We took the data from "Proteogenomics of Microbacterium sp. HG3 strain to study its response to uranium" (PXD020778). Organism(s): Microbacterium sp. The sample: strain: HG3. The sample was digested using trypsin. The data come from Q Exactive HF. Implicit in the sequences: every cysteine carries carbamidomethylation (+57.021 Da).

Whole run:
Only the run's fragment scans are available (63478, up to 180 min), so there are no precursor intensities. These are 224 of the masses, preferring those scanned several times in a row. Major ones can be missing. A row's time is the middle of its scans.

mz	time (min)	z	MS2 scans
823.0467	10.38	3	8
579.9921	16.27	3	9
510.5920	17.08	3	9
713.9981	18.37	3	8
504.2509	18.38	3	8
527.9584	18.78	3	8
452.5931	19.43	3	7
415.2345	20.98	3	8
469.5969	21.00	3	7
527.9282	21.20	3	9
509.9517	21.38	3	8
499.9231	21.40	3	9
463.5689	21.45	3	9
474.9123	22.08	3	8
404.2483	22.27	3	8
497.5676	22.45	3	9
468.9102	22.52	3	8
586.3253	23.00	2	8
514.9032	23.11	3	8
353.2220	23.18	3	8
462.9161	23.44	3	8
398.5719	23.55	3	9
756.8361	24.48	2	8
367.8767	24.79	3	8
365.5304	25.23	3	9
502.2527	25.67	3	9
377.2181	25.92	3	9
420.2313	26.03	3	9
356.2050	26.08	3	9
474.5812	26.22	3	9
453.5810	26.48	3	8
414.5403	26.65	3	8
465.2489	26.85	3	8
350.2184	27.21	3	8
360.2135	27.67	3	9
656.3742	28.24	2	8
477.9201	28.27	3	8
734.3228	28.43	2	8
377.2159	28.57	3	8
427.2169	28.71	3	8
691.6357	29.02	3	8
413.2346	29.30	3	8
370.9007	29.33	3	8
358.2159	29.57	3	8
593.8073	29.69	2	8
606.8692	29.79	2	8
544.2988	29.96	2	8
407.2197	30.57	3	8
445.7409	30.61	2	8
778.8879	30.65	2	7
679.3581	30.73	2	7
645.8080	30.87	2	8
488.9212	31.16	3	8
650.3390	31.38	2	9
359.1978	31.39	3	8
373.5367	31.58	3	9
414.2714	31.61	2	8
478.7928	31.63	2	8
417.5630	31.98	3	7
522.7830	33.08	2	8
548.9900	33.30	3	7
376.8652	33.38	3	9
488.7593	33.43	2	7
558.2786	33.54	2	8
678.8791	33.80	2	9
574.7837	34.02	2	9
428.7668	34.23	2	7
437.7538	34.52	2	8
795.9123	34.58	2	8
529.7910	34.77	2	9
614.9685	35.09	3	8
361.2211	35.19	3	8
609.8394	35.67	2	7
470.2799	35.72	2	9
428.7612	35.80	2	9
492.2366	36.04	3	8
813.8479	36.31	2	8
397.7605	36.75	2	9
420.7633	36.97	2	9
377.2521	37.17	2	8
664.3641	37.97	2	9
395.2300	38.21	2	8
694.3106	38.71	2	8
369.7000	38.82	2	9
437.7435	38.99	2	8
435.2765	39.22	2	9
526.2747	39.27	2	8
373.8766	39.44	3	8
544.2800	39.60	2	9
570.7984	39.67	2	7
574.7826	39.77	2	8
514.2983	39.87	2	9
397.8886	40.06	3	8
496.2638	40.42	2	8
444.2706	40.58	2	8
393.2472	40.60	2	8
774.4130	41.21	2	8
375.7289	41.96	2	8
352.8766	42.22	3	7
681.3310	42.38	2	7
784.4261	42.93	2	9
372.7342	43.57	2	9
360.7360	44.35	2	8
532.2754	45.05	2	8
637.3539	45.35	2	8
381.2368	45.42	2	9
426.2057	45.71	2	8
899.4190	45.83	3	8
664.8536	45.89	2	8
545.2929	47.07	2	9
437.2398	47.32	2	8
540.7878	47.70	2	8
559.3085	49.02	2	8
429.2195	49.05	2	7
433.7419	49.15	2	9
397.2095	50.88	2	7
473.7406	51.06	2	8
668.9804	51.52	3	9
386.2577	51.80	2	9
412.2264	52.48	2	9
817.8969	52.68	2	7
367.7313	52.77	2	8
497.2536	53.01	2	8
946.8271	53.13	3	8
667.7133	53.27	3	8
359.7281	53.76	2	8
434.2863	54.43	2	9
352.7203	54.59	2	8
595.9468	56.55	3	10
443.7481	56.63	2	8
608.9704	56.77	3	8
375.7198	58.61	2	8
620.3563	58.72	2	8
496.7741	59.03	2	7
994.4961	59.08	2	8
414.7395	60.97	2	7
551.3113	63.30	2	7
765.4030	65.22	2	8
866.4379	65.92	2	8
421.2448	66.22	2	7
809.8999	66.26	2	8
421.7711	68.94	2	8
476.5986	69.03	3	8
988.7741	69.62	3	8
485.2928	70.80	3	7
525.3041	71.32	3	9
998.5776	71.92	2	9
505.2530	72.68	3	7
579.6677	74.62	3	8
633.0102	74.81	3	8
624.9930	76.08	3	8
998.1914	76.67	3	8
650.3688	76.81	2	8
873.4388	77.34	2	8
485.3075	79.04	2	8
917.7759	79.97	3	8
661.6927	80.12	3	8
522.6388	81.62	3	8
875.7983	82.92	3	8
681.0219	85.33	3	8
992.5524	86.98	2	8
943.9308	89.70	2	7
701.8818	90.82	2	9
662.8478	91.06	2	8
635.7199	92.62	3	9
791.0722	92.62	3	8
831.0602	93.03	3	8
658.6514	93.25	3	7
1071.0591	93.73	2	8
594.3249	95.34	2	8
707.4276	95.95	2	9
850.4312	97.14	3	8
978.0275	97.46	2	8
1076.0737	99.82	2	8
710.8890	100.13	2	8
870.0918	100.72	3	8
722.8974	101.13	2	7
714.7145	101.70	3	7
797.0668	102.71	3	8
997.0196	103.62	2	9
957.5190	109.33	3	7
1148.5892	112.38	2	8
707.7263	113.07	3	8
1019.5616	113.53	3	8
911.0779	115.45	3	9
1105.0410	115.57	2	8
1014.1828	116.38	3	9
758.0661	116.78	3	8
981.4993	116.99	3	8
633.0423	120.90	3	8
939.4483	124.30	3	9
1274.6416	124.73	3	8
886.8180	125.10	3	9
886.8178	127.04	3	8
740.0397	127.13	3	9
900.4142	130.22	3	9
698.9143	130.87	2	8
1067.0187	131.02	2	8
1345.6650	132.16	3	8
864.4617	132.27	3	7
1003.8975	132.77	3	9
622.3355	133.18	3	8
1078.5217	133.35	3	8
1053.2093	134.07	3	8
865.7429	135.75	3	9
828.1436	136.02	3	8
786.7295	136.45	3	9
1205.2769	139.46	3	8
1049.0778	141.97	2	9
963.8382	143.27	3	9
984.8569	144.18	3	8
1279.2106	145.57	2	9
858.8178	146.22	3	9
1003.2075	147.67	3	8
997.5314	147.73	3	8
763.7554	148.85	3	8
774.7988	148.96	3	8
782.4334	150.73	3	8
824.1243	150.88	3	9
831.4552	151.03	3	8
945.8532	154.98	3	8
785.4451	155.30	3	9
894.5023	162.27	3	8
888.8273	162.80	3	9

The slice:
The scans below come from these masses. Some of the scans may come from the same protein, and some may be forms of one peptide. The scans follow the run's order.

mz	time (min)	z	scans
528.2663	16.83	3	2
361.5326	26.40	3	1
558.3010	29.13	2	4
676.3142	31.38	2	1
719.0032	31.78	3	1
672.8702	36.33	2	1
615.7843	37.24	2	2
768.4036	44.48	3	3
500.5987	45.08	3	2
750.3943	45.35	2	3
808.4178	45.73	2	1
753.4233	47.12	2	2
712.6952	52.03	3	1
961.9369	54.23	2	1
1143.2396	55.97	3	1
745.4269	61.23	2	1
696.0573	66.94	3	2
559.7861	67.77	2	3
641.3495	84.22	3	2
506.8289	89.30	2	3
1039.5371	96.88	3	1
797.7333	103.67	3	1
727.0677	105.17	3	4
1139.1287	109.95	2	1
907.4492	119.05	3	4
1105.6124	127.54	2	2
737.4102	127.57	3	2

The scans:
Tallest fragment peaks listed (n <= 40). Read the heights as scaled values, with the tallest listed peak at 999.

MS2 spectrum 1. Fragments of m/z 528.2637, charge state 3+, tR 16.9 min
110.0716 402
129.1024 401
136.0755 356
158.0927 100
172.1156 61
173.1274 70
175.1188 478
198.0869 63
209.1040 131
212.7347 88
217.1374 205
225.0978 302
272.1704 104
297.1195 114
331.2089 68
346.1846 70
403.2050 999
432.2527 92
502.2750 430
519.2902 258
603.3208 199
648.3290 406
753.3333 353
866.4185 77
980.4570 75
Matches:
  MLAHNGEINTVGGNR: 0.99
Protein: Glutamate synthase (MLI01_18760, A0A4Y4B5C8, Microbacterium maritypicum)
Assigned peaks:
110.0716 402 immonium H
129.1024 401 unknown
136.0755 356 unknown
158.0927 100 y1-NH3
172.1156 61 unknown
173.1274 70 unknown
175.1188 478 y1
198.0869 63 unknown
209.1040 131 int. AH
212.7347 88 unknown
217.1374 205 a2
225.0978 302 unknown
272.1704 104 unknown
297.1195 114 unknown
331.2089 68 unknown
346.1846 70 y3
403.2050 999 y4
432.2527 92 unknown
502.2750 430 y5
519.2902 258 unknown
603.3208 199 y6
648.3290 406 unknown
753.3333 353 b7
866.4185 77 b8
980.4570 75 b9

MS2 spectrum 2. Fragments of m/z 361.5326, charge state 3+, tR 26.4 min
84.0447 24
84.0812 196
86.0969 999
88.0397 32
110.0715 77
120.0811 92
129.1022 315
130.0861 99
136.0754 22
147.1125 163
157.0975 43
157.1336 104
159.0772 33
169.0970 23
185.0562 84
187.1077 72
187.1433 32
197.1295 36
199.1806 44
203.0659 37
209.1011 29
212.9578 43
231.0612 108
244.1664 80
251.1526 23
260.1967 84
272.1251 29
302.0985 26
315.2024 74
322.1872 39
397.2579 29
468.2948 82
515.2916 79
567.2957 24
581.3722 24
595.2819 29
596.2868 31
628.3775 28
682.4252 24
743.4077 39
Matches:
  VDDATLAHLK: 0.99
Protein: Uncharacterized protein (NMQ05_15555, A0ACD4B4K6, Microbacterium maritypicum)
Assigned peaks:
84.0447 24 unknown
84.0812 196 immonium K-NH3
86.0969 999 immonium L/I
88.0397 32 immonium D
110.0715 77 immonium H
120.0811 92 unknown
129.1022 315 y1-H2O
130.0861 99 y1-NH3
136.0754 22 unknown
147.1125 163 y1
157.0975 43 unknown
157.1336 104 unknown
159.0772 33 unknown
169.0970 23 unknown
185.0562 84 unknown
187.1077 72 a2
187.1433 32 unknown
197.1295 36 unknown
199.1806 44 unknown
203.0659 37 int. DD-CO
209.1011 29 int. AH
212.9578 43 unknown
231.0612 108 int. DD
244.1664 80 unknown
251.1526 23 int. HL
260.1967 84 y2
272.1251 29 unknown
302.0985 26 int. DDA
315.2024 74 unknown
322.1872 39 int. LAH
397.2579 29 y3
468.2948 82 y4
515.2916 79 unknown
567.2957 24 unknown
581.3722 24 y5
595.2819 29 unknown
596.2868 31 unknown
628.3775 28 unknown
682.4252 24 y6
743.4077 39 unknown

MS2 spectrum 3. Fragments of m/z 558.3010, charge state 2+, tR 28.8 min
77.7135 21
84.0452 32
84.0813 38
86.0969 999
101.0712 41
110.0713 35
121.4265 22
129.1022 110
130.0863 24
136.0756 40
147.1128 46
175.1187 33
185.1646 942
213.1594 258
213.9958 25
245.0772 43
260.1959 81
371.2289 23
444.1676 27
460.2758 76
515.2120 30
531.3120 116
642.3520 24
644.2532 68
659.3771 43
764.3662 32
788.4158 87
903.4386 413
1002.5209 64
Matches:
  LVDEQAAELK: 0.99
Protein: Glutamate synthase (MLI01_18760, A0A4Y4B5C8, Microbacterium maritypicum)
Assigned peaks:
77.7135 21 unknown
84.0452 32 immonium E-H2O
84.0813 38 immonium K-NH3
86.0969 999 immonium L/I
101.0712 41 immonium Q
110.0713 35 unknown
121.4265 22 unknown
129.1022 110 y1-H2O
130.0863 24 y1-NH3
136.0756 40 unknown
147.1128 46 y1
175.1187 33 unknown
185.1646 942 a2
213.1594 258 b2
213.9958 25 unknown
245.0772 43 int. DE
260.1959 81 y2
371.2289 23 y3-H2O
444.1676 27 unknown
460.2758 76 y4
515.2120 30 unknown
531.3120 116 y5
642.3520 24 y6-NH3
644.2532 68 unknown
659.3771 43 y6
764.3662 32 unknown
788.4158 87 y7
903.4386 413 y8
1002.5209 64 y9

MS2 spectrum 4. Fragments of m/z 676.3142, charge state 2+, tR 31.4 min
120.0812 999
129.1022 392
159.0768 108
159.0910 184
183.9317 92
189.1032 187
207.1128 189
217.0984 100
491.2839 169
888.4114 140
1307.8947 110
Matches:
  FSTGAM(ox)SYGSISK: 0.60
  another sequence or form: 0.40
Protein: a variant or close relative of Glutamate synthase (MLI01_18760, A0A4Y4B5C8, Microbacterium maritypicum), if the peptide is right
Assigned peaks:
120.0812 999 immonium F
129.1022 392 y1-H2O
159.0768 108 int. TG
159.0910 184 unknown
183.9317 92 unknown
189.1032 187 unknown
207.1128 189 a2
217.0984 100 b2-H2O
491.2839 169 y5
888.4114 140 y8
1307.8947 110 unknown

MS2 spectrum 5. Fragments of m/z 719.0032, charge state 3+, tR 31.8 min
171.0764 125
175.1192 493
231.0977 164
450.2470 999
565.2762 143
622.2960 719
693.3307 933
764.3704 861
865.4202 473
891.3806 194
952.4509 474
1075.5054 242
Matches:
  FPHHENELAQSTAAGDGFAR: 0.99
Protein: Cysteine--tRNA ligase (cysS, A0AAJ5SI52, Microbacterium maritypicum)
Assigned peaks:
171.0764 125 unknown
175.1192 493 y1
231.0977 164 unknown
450.2470 999 y4
565.2762 143 y5
622.2960 719 y6
693.3307 933 y7
764.3704 861 y8
865.4202 473 y9
891.3806 194 b7
952.4509 474 y10
1075.5054 242 b9

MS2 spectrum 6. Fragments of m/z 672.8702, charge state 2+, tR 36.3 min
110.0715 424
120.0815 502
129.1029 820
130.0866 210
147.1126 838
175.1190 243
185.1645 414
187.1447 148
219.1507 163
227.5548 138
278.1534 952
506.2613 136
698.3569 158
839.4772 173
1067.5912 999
Matches:
  VIQNRLDIDMK: 0.90
Protein: Endolytic transglycosylase MltG (mltG, A0ACD4BB61, Microbacterium maritypicum)
Assigned peaks:
110.0715 424 unknown
120.0815 502 unknown
129.1029 820 y1-H2O
130.0866 210 y1-NH3
147.1126 838 y1
175.1190 243 unknown
185.1645 414 a2
187.1447 148 unknown
219.1507 163 unknown
227.5548 138 unknown
278.1534 952 y2
506.2613 136 y4
698.3569 158 unknown
839.4772 173 b7
1067.5912 999 b9

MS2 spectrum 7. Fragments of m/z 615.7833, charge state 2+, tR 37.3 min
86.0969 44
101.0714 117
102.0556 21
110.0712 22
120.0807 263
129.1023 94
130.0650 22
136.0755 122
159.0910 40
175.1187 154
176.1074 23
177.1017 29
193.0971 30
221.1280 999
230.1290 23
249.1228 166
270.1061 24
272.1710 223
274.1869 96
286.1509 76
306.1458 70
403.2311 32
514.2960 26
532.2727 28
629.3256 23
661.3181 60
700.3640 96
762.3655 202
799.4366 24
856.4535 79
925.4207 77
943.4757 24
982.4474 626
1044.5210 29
Matches:
  TFGYTEEEVR: 0.99
Protein: Glutamate synthase (MLI01_18760, A0A4Y4B5C8, Microbacterium maritypicum)
Assigned peaks:
86.0969 44 unknown
101.0714 117 unknown
102.0556 21 immonium E
110.0712 22 unknown
120.0807 263 immonium F
129.1023 94 unknown
130.0650 22 unknown
136.0755 122 immonium Y
159.0910 40 unknown
175.1187 154 y1
176.1074 23 unknown
177.1017 29 unknown
193.0971 30 unknown
221.1280 999 a2
230.1290 23 unknown
249.1228 166 b2
270.1061 24 unknown
272.1710 223 unknown
274.1869 96 y2
286.1509 76 unknown
306.1458 70 b3
403.2311 32 y3
514.2960 26 unknown
532.2727 28 y4
629.3256 23 unknown
661.3181 60 y5
700.3640 96 unknown
762.3655 202 y6
799.4366 24 unknown
856.4535 79 unknown
925.4207 77 y7
943.4757 24 unknown
982.4474 626 y8
1044.5210 29 unknown
Probable second peptide in the scan: ESASGVADELPR/2 at m/z 615.80, with y2 272.1710, y4 514.2960, y5 629.3256, y6 700.3640, y7 799.4366, y8 856.4535

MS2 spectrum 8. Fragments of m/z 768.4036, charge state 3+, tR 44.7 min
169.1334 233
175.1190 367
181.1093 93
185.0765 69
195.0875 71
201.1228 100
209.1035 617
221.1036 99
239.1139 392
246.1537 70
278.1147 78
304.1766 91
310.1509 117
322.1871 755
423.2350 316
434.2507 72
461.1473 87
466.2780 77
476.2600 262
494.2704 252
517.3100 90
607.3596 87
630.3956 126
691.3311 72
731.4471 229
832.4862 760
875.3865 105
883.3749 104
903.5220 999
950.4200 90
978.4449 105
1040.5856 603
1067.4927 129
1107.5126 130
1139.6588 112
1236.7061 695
Matches:
  IAHTAIDGCGAPVHATTLTGLAR: 0.99
Assigned peaks:
169.1334 233 unknown
175.1190 367 y1
181.1093 93 int. AH-CO
185.0765 69 unknown
195.0875 71 unknown
201.1228 100 unknown
209.1035 617 int. AH
221.1036 99 int. HT-H2O
239.1139 392 int. HT
246.1537 70 y2
278.1147 78 unknown
304.1766 91 b6^2+
310.1509 117 int. AHT
322.1871 755 b3
423.2350 316 b4
434.2507 72 unknown
461.1473 87 unknown
466.2780 77 a5
476.2600 262 b5-H2O
494.2704 252 b5
517.3100 90 y5
607.3596 87 b6
630.3956 126 y6
691.3311 72 unknown
731.4471 229 y7
832.4862 760 y8
875.3865 105 unknown
883.3749 104 unknown
903.5220 999 y9
950.4200 90 unknown
978.4449 105 b10-H2O
1040.5856 603 y10
1067.4927 129 b11
1107.5126 130 unknown
1139.6588 112 y11
1236.7061 695 y12

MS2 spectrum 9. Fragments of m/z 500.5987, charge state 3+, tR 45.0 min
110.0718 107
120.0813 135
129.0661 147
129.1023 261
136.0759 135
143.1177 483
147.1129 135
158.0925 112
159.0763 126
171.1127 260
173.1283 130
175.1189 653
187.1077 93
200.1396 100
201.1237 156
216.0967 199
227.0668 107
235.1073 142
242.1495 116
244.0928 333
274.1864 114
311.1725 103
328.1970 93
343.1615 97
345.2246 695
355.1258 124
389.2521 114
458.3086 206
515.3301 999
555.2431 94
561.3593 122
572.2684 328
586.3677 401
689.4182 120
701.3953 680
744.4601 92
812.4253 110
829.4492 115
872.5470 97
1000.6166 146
Matches:
  LSQQDVQDAGIAVR: 0.99
Assigned peaks:
110.0718 107 unknown
120.0813 135 unknown
129.0661 147 int. AG
129.1023 261 unknown
136.0759 135 unknown
143.1177 483 int. GI-CO
147.1129 135 unknown
158.0925 112 y1-NH3
159.0763 126 unknown
171.1127 260 int. GI
173.1283 130 a2
175.1189 653 y1
187.1077 93 unknown
200.1396 100 unknown
201.1237 156 b2
216.0967 199 int. SQ
227.0668 107 unknown
235.1073 142 unknown
242.1495 116 int. AGI
244.0928 333 int. QD
274.1864 114 y2
311.1725 103 b3-H2O
328.1970 93 y3-NH3
343.1615 97 int. QDV
345.2246 695 y3
355.1258 124 unknown
389.2521 114 unknown
458.3086 206 y4
515.3301 999 y5
555.2431 94 b5-NH3
561.3593 122 unknown
572.2684 328 b5
586.3677 401 y6
689.4182 120 unknown
701.3953 680 y7
744.4601 92 unknown
812.4253 110 y8-NH3
829.4492 115 y8
872.5470 97 unknown
1000.6166 146 unknown

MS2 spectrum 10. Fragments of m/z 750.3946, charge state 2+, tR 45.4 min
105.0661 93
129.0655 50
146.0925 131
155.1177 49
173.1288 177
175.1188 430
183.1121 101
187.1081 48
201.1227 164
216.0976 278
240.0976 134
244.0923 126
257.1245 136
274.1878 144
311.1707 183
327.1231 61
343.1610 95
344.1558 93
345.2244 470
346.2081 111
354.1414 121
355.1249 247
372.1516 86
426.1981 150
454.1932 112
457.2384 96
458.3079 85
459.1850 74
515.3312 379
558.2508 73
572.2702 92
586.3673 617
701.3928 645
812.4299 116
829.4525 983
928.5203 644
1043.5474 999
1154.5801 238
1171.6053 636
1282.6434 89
The same neutral mass as scan 9, in a different charge state and at about the same time. Shared peaks include scan 9's y1, y2, y3, y4, y5, y6, y7 and y8.
Matches:
  LSQQDVQDAGIAVR: 0.99
Assigned peaks:
105.0661 93 unknown
129.0655 50 int. AG
146.0925 131 unknown
155.1177 49 unknown
173.1288 177 a2
175.1188 430 y1
183.1121 101 b2-H2O
187.1081 48 unknown
201.1227 164 b2
216.0976 278 int. SQ
240.0976 134 unknown
244.0923 126 int. QD
257.1245 136 int. QQ
274.1878 144 y2
311.1707 183 b3-H2O
327.1231 61 unknown
343.1610 95 int. QDV
344.1558 93 int. SQQ
345.2244 470 y3
346.2081 111 unknown
354.1414 121 unknown
355.1249 247 unknown
372.1516 86 int. QQD
426.1981 150 unknown
454.1932 112 unknown
457.2384 96 b4
458.3079 85 y4
459.1850 74 int. SQQD
515.3312 379 y5
558.2508 73 unknown
572.2702 92 b5
586.3673 617 y6
701.3928 645 y7
812.4299 116 y8-NH3
829.4525 983 y8
928.5203 644 y9
1043.5474 999 y10
1154.5801 238 y11-NH3
1171.6053 636 y11
1282.6434 89 y12-NH3

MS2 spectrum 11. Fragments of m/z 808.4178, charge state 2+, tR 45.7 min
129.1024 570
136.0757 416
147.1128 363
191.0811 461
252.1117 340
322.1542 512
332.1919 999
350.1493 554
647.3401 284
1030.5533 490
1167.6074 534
Matches:
  YWVHNGLVTVDGQK: 0.90
Protein: a variant or close relative of Cysteine--tRNA ligase (cysS, A0AAJ5SI52, Microbacterium maritypicum)
Assigned peaks:
129.1024 570 y1-H2O
136.0757 416 immonium Y
147.1128 363 y1
191.0811 461 unknown
252.1117 340 unknown
322.1542 512 a2
332.1919 999 y3
350.1493 554 b2
647.3401 284 y6
1030.5533 490 y10
1167.6074 534 y11

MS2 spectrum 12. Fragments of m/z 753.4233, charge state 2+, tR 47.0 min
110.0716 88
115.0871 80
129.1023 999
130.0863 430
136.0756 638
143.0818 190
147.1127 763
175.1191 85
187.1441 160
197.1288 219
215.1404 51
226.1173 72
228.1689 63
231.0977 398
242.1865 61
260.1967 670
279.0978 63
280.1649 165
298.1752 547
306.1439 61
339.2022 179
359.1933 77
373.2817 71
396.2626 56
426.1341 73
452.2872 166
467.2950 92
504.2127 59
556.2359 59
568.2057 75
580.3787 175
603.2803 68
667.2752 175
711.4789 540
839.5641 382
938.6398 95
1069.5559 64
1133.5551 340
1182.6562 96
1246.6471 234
Matches:
  AAYDM(ox)VKPAVAIIK: 0.99
Assigned peaks:
110.0716 88 unknown
115.0871 80 a2
129.1023 999 y1-H2O
130.0863 430 y1-NH3
136.0756 638 immonium Y
143.0818 190 b2
147.1127 763 y1
175.1191 85 unknown
187.1441 160 unknown
197.1288 219 unknown
215.1404 51 unknown
226.1173 72 unknown
228.1689 63 int. VK
231.0977 398 unknown
242.1865 61 y2-H2O
260.1967 670 y2
279.0978 63 int. YD
280.1649 165 unknown
298.1752 547 unknown
306.1439 61 b3
339.2022 179 int. PAVA
359.1933 77 unknown
373.2817 71 y3
396.2626 56 int. VKPA
426.1341 73 int. YDM(ox)
452.2872 166 int. PAVAI
467.2950 92 unknown
504.2127 59 unknown
556.2359 59 unknown
568.2057 75 b5
580.3787 175 unknown
603.2803 68 b6-CH4SO
667.2752 175 b6
711.4789 540 y7
839.5641 382 y8
938.6398 95 y9
1069.5559 64 unknown
1133.5551 340 b11
1182.6562 96 b12-CH4SO
1246.6471 234 b12

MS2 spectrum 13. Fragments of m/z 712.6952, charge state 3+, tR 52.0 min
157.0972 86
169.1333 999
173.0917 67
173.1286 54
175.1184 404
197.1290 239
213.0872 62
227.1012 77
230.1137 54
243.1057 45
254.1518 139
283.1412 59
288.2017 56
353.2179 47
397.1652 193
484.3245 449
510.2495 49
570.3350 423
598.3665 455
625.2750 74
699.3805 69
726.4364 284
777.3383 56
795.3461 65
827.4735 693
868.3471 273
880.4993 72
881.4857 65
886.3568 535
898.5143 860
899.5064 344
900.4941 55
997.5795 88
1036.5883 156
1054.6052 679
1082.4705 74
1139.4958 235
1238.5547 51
Matches:
  VCHLDTCPVGVATQNPVLR: 0.99
Protein: Glutamate synthase (MLI01_18760, A0A4Y4B5C8, Microbacterium maritypicum)
Assigned peaks:
157.0972 86 int. VG
169.1333 999 int. PV-CO
173.0917 67 int. AT
173.1286 54 unknown
175.1184 404 y1
197.1290 239 int. PV
213.0872 62 unknown
227.1012 77 unknown
230.1137 54 int. TQ
243.1057 45 unknown
254.1518 139 int. PVG
283.1412 59 unknown
288.2017 56 y2
353.2179 47 int. PVGV
397.1652 193 b3
484.3245 449 y4
510.2495 49 b4
570.3350 423 unknown
598.3665 455 y5
625.2750 74 b5
699.3805 69 unknown
726.4364 284 y6
777.3383 56 unknown
795.3461 65 unknown
827.4735 693 y7
868.3471 273 b7-H2O
880.4993 72 y8-H2O
881.4857 65 y8-NH3
886.3568 535 b7
898.5143 860 y8
899.5064 344 unknown
900.4941 55 unknown
997.5795 88 y9
1036.5883 156 y10-H2O
1054.6052 679 y10
1082.4705 74 b9
1139.4958 235 b10
1238.5547 51 b11

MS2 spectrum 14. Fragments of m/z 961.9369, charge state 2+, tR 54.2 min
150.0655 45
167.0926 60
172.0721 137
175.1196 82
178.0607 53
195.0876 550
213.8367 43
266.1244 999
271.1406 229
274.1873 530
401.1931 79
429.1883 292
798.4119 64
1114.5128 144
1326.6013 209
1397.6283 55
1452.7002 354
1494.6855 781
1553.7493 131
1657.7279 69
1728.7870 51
Matches:
  GHAYPAPDGSGDVYFDVR: 0.99
Protein: Cysteine--tRNA ligase (cysS, A0AAJ5SI52, Microbacterium maritypicum)
Assigned peaks:
150.0655 45 unknown
167.0926 60 a2
172.0721 137 unknown
175.1196 82 y1
178.0607 53 unknown
195.0876 550 b2
213.8367 43 unknown
266.1244 999 b3
271.1406 229 unknown
274.1873 530 y2
401.1931 79 a4
429.1883 292 b4
798.4119 64 y6
1114.5128 144 y10
1326.6013 209 y12
1397.6283 55 y13
1452.7002 354 unknown
1494.6855 781 y14
1553.7493 131 unknown
1657.7279 69 y15
1728.7870 51 y16

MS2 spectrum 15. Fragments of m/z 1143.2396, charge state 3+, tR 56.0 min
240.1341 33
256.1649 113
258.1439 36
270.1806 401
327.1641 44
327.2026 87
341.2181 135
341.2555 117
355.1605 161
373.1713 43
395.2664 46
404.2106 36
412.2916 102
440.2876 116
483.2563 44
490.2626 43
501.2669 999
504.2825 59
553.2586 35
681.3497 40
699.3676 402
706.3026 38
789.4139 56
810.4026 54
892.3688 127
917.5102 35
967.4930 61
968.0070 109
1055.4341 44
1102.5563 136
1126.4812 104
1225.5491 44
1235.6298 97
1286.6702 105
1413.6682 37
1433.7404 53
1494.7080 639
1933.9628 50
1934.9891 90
Matches:
  LGVVAYGEKGEEFDPQRHEAIFQQPTPGAEK: 0.90
Assigned peaks:
240.1341 33 unknown
256.1649 113 int. GVV
258.1439 36 y2-H2O
270.1806 401 b3
327.1641 44 int. QPT
327.2026 87 int. GVVA
341.2181 135 unknown
341.2555 117 unknown
355.1605 161 int. PGAE
373.1713 43 unknown
395.2664 46 unknown
404.2106 36 y4
412.2916 102 a5
440.2876 116 b5
483.2563 44 y5-H2O
490.2626 43 unknown
501.2669 999 y5
504.2825 59 unknown
553.2586 35 int. PTPGAE
681.3497 40 y7-H2O
699.3676 402 y7
706.3026 38 unknown
789.4139 56 b8
810.4026 54 y8-NH3
892.3688 127 unknown
917.5102 35 b9
967.4930 61 y17^2+
968.0070 109 unknown
1055.4341 44 unknown
1102.5563 136 y10
1126.4812 104 unknown
1225.5491 44 unknown
1235.6298 97 unknown
1286.6702 105 y12
1413.6682 37 unknown
1433.7404 53 unknown
1494.7080 639 b14
1933.9628 50 y17
1934.9891 90 unknown

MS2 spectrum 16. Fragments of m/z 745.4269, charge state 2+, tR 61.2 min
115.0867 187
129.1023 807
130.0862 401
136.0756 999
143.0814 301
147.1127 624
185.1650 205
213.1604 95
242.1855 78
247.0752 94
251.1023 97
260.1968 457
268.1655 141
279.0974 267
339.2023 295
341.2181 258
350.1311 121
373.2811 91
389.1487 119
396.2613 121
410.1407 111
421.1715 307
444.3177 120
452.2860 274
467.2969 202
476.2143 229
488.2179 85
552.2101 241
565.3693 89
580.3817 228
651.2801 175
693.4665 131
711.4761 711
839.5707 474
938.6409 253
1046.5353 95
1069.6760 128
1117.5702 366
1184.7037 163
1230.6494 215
Against scan 12, the neutral mass is about 15.99 Da lighter. The peaks in common include that scan's b2, y1, y2, y3, y7, y8 and y9. Shifted by that mass: that scan's b5 to 552.2101, b6 to 651.2801, b11 to 1117.5702, b12 to 1230.6494.
Matches:
  AAYDMVKPAVAIIK: 0.99
Assigned peaks:
115.0867 187 a2
129.1023 807 y1-H2O
130.0862 401 y1-NH3
136.0756 999 immonium Y
143.0814 301 b2
147.1127 624 y1
185.1650 205 unknown
213.1604 95 unknown
242.1855 78 y2-H2O
247.0752 94 int. DM
251.1023 97 int. YD-CO
260.1968 457 y2
268.1655 141 int. PAV
279.0974 267 int. YD
339.2023 295 int. PAVA
341.2181 258 unknown
350.1311 121 unknown
373.2811 91 y3
389.1487 119 unknown
396.2613 121 int. VKPA
410.1407 111 int. YDM
421.1715 307 b4
444.3177 120 y4
452.2860 274 int. PAVAI
467.2969 202 unknown
476.2143 229 unknown
488.2179 85 unknown
552.2101 241 b5
565.3693 89 int. PAVAII
580.3817 228 unknown
651.2801 175 b6
693.4665 131 unknown
711.4761 711 y7
839.5707 474 y8
938.6409 253 y9
1046.5353 95 b10
1069.6760 128 y10
1117.5702 366 b11
1184.7037 163 y11
1230.6494 215 b12

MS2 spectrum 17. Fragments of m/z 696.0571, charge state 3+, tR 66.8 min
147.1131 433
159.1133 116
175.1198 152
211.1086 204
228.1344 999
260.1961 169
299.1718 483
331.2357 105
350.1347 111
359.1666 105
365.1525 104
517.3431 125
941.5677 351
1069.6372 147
Matches:
  VQAAYDAGKIQPDLVSVAIK: 0.90
Protein: acetyl-CoA C-acyltransferase (fadA_1, A0A4Y3QKL7, Microbacterium testaceum)
Assigned peaks:
147.1131 433 y1
159.1133 116 unknown
175.1198 152 unknown
211.1086 204 b2-NH3
228.1344 999 b2
260.1961 169 y2
299.1718 483 b3
331.2357 105 y3
350.1347 111 int. AYD
359.1666 105 unknown
365.1525 104 unknown
517.3431 125 y5
941.5677 351 y9
1069.6372 147 y10

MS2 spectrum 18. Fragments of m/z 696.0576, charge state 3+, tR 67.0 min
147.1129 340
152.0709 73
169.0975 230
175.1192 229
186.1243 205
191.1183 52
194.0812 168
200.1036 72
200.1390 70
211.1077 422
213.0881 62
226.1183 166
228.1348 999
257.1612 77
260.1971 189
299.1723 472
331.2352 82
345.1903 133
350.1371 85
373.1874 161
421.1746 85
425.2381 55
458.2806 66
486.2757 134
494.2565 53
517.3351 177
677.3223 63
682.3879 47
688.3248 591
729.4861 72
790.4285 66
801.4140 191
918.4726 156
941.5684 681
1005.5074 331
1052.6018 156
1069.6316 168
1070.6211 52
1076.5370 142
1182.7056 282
The same precursor as scan 17 and at about the same time. Shared peaks include that scan's b2, b3, y1, y2, y3, y5, y9 and y10.
Matches:
  VQAAYDAGKIQPDLVSVAIK: 0.99
Protein: acetyl-CoA C-acyltransferase (fadA_1, A0A4Y3QKL7, Microbacterium testaceum)
Assigned peaks:
147.1129 340 y1
152.0709 73 unknown
169.0975 230 unknown
175.1192 229 unknown
186.1243 205 int. GK
191.1183 52 unknown
194.0812 168 unknown
200.1036 72 int. QA
200.1390 70 a2
211.1077 422 b2-NH3
213.0881 62 int. PD
226.1183 166 int. QP
228.1348 999 b2
257.1612 77 int. AGK
260.1971 189 y2
299.1723 472 b3
331.2352 82 y3
345.1903 133 unknown
350.1371 85 int. AYD
373.1874 161 unknown
421.1746 85 int. AAYD
425.2381 55 int. PDLV
458.2806 66 unknown
486.2757 134 unknown
494.2565 53 unknown
517.3351 177 y5
677.3223 63 unknown
682.3879 47 unknown
688.3248 591 unknown
729.4861 72 y7
790.4285 66 unknown
801.4140 191 unknown
918.4726 156 unknown
941.5684 681 y9
1005.5074 331 unknown
1052.6018 156 y10-NH3
1069.6316 168 y10
1070.6211 52 unknown
1076.5370 142 unknown
1182.7056 282 y11

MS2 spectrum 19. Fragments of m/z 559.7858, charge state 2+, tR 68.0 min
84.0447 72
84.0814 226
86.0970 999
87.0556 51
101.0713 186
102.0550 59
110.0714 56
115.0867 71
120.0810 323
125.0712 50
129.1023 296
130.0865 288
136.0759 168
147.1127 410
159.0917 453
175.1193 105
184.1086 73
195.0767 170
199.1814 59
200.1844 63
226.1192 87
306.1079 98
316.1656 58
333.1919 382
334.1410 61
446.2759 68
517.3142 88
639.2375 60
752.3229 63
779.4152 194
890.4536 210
Matches:
  NPQDFALWK: 0.99
Protein: Cysteine--tRNA ligase (cysS, A0AAJ5SI52, Microbacterium maritypicum)
Assigned peaks:
84.0447 72 immonium Q-NH3
84.0814 226 immonium K-NH3
86.0970 999 immonium L/I
87.0556 51 a1
101.0713 186 immonium Q
102.0550 59 unknown
110.0714 56 unknown
115.0867 71 unknown
120.0810 323 immonium F
125.0712 50 unknown
129.1023 296 y1-H2O
130.0865 288 y1-NH3
136.0759 168 unknown
147.1127 410 y1
159.0917 453 immonium W
175.1193 105 unknown
184.1086 73 a2
195.0767 170 b2-NH3
199.1814 59 unknown
200.1844 63 unknown
226.1192 87 int. PQ
306.1079 98 unknown
316.1656 58 y2-NH3
333.1919 382 y2
334.1410 61 int. DFA
446.2759 68 y3
517.3142 88 y4
639.2375 60 unknown
752.3229 63 unknown
779.4152 194 y6
890.4536 210 unknown

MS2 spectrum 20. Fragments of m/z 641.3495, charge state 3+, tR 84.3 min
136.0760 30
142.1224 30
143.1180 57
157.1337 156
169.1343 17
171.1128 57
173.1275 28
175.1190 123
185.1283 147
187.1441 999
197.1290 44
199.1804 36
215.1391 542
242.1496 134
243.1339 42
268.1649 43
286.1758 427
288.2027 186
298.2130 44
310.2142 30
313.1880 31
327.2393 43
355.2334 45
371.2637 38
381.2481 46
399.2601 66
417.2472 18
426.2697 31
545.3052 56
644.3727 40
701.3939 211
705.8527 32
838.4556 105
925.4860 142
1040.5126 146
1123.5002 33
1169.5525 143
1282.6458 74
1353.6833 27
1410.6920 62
Matches:
  TLALLGALEDSHGVQELR: 0.99
Assigned peaks:
136.0760 30 unknown
142.1224 30 unknown
143.1180 57 int. LG-CO
157.1337 156 int. LA-CO
169.1343 17 unknown
171.1128 57 int. LG
173.1275 28 unknown
175.1190 123 y1
185.1283 147 int. LA
187.1441 999 a2
197.1290 44 b2-H2O
199.1804 36 unknown
215.1391 542 b2
242.1496 134 int. LGA
243.1339 42 int. LE
268.1649 43 b3-H2O
286.1758 427 b3
288.2027 186 y2
298.2130 44 int. LAL
310.2142 30 unknown
313.1880 31 unknown
327.2393 43 unknown
355.2334 45 int. ALLG
371.2637 38 a4
381.2481 46 b4-H2O
399.2601 66 b4
417.2472 18 y3
426.2697 31 unknown
545.3052 56 y4
644.3727 40 y5
701.3939 211 y6
705.8527 32 y13^2+
838.4556 105 y7
925.4860 142 y8
1040.5126 146 y9
1123.5002 33 unknown
1169.5525 143 y10
1282.6458 74 y11
1353.6833 27 y12
1410.6920 62 y13

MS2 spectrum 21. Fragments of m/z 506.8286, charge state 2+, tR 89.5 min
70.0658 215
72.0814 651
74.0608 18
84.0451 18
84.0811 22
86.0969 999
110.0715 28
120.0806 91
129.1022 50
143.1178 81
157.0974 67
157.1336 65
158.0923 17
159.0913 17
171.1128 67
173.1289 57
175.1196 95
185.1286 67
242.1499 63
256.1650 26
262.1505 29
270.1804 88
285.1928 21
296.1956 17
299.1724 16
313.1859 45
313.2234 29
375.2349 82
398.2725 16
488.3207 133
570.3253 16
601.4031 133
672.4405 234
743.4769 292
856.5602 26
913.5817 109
Matches:
  VGLAALLLSR: 0.99
Protein: ABC-F family ATP-binding cassette domain-containing protein (PWF71_11235, A0AAJ5SI41, Microbacterium maritypicum)
Assigned peaks:
70.0658 215 unknown
72.0814 651 immonium V
74.0608 18 unknown
84.0451 18 unknown
84.0811 22 unknown
86.0969 999 immonium L/I
110.0715 28 unknown
120.0806 91 unknown
129.1022 50 a2
143.1178 81 int. GL-CO
157.0974 67 b2
157.1336 65 int. LA-CO
158.0923 17 y1-NH3
159.0913 17 unknown
171.1128 67 int. GL
173.1289 57 unknown
175.1196 95 y1
185.1286 67 int. LA
242.1499 63 int. GLA
256.1650 26 int. LAA
262.1505 29 y2
270.1804 88 b3
285.1928 21 unknown
296.1956 17 unknown
299.1724 16 unknown
313.1859 45 int. GLAA
313.2234 29 unknown
375.2349 82 y3
398.2725 16 unknown
488.3207 133 y4
570.3253 16 unknown
601.4031 133 y5
672.4405 234 y6
743.4769 292 y7
856.5602 26 y8
913.5817 109 y9

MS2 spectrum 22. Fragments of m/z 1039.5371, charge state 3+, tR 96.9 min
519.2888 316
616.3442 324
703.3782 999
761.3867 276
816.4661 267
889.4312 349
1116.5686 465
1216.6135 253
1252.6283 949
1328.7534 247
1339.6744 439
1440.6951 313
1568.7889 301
Matches:
  IAPHENVIAGNVIGYGATSGTMFISGVVGER: 0.90
Protein: Glutamate synthase (MLI01_18760, A0A4Y4B5C8, Microbacterium maritypicum)
Assigned peaks:
519.2888 316 unknown
616.3442 324 y6
703.3782 999 y7
761.3867 276 b7
816.4661 267 y8
889.4312 349 unknown
1116.5686 465 b11
1216.6135 253 unknown
1252.6283 949 y12
1328.7534 247 b13
1339.6744 439 y13
1440.6951 313 y14
1568.7889 301 y16

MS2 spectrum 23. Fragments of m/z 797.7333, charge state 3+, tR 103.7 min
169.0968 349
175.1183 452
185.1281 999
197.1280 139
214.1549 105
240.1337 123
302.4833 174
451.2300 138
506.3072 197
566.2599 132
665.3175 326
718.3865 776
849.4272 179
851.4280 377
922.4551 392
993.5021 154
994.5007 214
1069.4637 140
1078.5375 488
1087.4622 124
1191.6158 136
Matches:
  GAIGSDAGTGDGAGILTQMPDAFLR: 0.90
Protein: Glutamate synthase (MLI01_18760, A0A4Y4B5C8, Microbacterium maritypicum)
Assigned peaks:
169.0968 349 unknown
175.1183 452 y1
185.1281 999 unknown
197.1280 139 unknown
214.1549 105 a3
240.1337 123 unknown
302.4833 174 unknown
451.2300 138 unknown
506.3072 197 y4
566.2599 132 unknown
665.3175 326 unknown
718.3865 776 y6
849.4272 179 y7
851.4280 377 unknown
922.4551 392 unknown
993.5021 154 unknown
994.5007 214 unknown
1069.4637 140 unknown
1078.5375 488 y9
1087.4622 124 b14
1191.6158 136 y10
Probable second peptide in the scan: ALAPAFPHDAEYLAASVVDFER/3 at m/z 797.07, with b2 185.1281, y3 451.2300, y7 851.4280, y8 922.4551, y9 993.5021

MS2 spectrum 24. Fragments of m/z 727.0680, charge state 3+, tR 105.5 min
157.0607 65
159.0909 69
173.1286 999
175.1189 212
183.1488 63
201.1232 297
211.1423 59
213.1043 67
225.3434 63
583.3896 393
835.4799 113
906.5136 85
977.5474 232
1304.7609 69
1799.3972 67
Matches:
  SLGNFTLAADVLAAHDPLVVR: 0.90
Protein: Cysteine--tRNA ligase (cysS, A0AAJ5SI52, Microbacterium maritypicum)
Assigned peaks:
157.0607 65 unknown
159.0909 69 unknown
173.1286 999 a2
175.1189 212 y1
183.1488 63 int. PL-CO
201.1232 297 b2
211.1423 59 int. PL
213.1043 67 unknown
225.3434 63 unknown
583.3896 393 y5
835.4799 113 y7
906.5136 85 y8
977.5474 232 y9
1304.7609 69 unknown
1799.3972 67 unknown

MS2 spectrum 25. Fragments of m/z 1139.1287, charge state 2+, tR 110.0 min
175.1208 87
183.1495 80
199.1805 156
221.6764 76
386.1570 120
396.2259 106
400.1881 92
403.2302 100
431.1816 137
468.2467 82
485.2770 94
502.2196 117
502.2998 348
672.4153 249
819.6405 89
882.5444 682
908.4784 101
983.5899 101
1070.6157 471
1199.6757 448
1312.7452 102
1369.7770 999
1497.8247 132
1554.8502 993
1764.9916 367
Matches:
  ILGDNPLGQGLESTPLGIVREV: 0.99
Assigned peaks:
175.1208 87 unknown
183.1495 80 unknown
199.1805 156 a2
221.6764 76 unknown
386.1570 120 unknown
396.2259 106 int. PLGQ
400.1881 92 unknown
403.2302 100 y3
431.1816 137 unknown
468.2467 82 unknown
485.2770 94 y4-NH3
502.2196 117 unknown
502.2998 348 y4
672.4153 249 y6
819.6405 89 unknown
882.5444 682 y8
908.4784 101 b9
983.5899 101 y9
1070.6157 471 y10
1199.6757 448 y11
1312.7452 102 y12
1369.7770 999 y13
1497.8247 132 y14
1554.8502 993 y15
1764.9916 367 y17

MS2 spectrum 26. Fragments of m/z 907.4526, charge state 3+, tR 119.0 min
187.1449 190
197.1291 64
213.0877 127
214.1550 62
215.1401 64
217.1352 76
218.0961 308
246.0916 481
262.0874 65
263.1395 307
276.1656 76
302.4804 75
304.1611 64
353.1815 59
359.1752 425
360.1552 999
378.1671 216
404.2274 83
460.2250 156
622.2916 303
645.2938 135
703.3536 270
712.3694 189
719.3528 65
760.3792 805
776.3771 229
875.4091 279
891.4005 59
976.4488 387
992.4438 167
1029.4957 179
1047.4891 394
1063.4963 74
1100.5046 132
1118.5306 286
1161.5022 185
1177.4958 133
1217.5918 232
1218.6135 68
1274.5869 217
Matches: not identified
Several fragments fit a peptide of similar m/z: NMITGAAQM(ox)DGAILVVAATDGPMAQTR/3 at m/z 907.11, with b2 246.0916, y2 276.1656, b3 359.1752, y3 404.2274, b4 460.2250, y6 703.3536, y7 760.3792, y8 875.4091, y9 976.4488, y10 1047.4891, y11 1118.5306, b12 1177.4958, y12 1217.5918

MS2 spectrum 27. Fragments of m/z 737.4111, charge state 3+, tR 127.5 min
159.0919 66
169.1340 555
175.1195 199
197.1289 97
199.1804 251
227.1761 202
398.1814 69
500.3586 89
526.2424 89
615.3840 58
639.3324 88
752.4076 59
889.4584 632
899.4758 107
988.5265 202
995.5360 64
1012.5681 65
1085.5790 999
Matches:
  LLFPNWQLLPVGGCDLVIR: 0.99
Assigned peaks:
159.0919 66 immonium W
169.1340 555 int. PV-CO
175.1195 199 y1
197.1289 97 int. PV
199.1804 251 a2
227.1761 202 b2
398.1814 69 int. PNW
500.3586 89 y4
526.2424 89 int. PNWQ
615.3840 58 y5
639.3324 88 unknown
752.4076 59 int. PNWQLL
889.4584 632 y8
899.4758 107 b7
988.5265 202 y9
995.5360 64 b8-NH3
1012.5681 65 b8
1085.5790 999 y10

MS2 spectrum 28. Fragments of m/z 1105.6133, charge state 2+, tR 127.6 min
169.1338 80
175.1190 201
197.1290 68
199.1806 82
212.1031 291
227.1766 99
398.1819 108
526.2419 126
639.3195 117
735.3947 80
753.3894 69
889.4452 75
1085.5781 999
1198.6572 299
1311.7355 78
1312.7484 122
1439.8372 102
Same neutral mass as scan 27, at another charge and at about the same time. The peaks in common include that scan's b2, y1, y8 and y10.
Matches:
  LLFPNWQLLPVGGCDLVIR: 0.90
Assigned peaks:
169.1338 80 int. PV-CO
175.1190 201 y1
197.1290 68 int. PV
199.1806 82 a2
212.1031 291 int. PN
227.1766 99 b2
398.1819 108 int. PNW
526.2419 126 int. PNWQ
639.3195 117 int. PNWQL
735.3947 80 unknown
753.3894 69 unknown
889.4452 75 y8
1085.5781 999 y10
1198.6572 299 y11
1311.7355 78 y12
1312.7484 122 y12 isotope
1439.8372 102 unknown

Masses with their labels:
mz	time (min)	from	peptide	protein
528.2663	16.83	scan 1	MLAHNGEINTVGGNR	Glutamate synthase (A0A4Y4B5C8)
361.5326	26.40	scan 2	VDDATLAHLK	Uncharacterized protein (A0ACD4B4K6)
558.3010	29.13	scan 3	LVDEQAAELK	Glutamate synthase (A0A4Y4B5C8)
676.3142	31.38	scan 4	FSTGAM(ox)SYGSISK (uncertain)	a variant or close relative of Glutamate synthase (A0A4Y4B5C8), if the peptide is right
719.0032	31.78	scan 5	FPHHENELAQSTAAGDGFAR	cysS
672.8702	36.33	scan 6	VIQNRLDIDMK	mltG
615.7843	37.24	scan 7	TFGYTEEEVR	Glutamate synthase (A0A4Y4B5C8)
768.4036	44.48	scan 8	IAHTAIDGCGAPVHATTLTGLAR	-
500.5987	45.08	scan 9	LSQQDVQDAGIAVR	-
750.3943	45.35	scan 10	LSQQDVQDAGIAVR	-
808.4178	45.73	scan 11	YWVHNGLVTVDGQK	a variant or close relative of cysS
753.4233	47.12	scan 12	AAYDM(ox)VKPAVAIIK	-
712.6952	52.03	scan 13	VCHLDTCPVGVATQNPVLR	Glutamate synthase (A0A4Y4B5C8)
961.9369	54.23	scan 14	GHAYPAPDGSGDVYFDVR	cysS
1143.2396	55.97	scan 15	LGVVAYGEKGEEFDPQRHEAIFQQPTPGAEK	-
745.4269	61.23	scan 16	AAYDMVKPAVAIIK	-
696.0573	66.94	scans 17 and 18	VQAAYDAGKIQPDLVSVAIK	acetyl-CoA C-acyltransferase (A0A4Y3QKL7)
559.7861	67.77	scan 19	NPQDFALWK	cysS
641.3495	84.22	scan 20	TLALLGALEDSHGVQELR	-
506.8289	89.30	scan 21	VGLAALLLSR	ABC-F family ATP-binding cassette domain-containing protein (A0AAJ5SI41)
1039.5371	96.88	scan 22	IAPHENVIAGNVIGYGATSGTMFISGVVGER	Glutamate synthase (A0A4Y4B5C8)
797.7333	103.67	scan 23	GAIGSDAGTGDGAGILTQMPDAFLR	Glutamate synthase (A0A4Y4B5C8)
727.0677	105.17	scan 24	SLGNFTLAADVLAAHDPLVVR	cysS
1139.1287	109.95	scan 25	ILGDNPLGQGLESTPLGIVREV	-
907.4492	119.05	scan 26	no label	-
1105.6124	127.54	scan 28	LLFPNWQLLPVGGCDLVIR	-
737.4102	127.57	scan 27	LLFPNWQLLPVGGCDLVIR	-

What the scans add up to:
- Scans 1, 3, 7, 13, 22 and 23: 6 peptides of Glutamate synthase (MLI01_18760, A0A4Y4B5C8, Microbacterium maritypicum). These scans cover residues 60-84, 252-266, 473-482, 845-854, 1135-1153 and 1345-1375 of its 1525 residues. Scan 4 may belong here too.
- Scans 5, 11, 14, 19 and 24: 5 peptides of Cysteine--tRNA ligase (cysS, A0AAJ5SI52, Microbacterium maritypicum) or of its close relatives.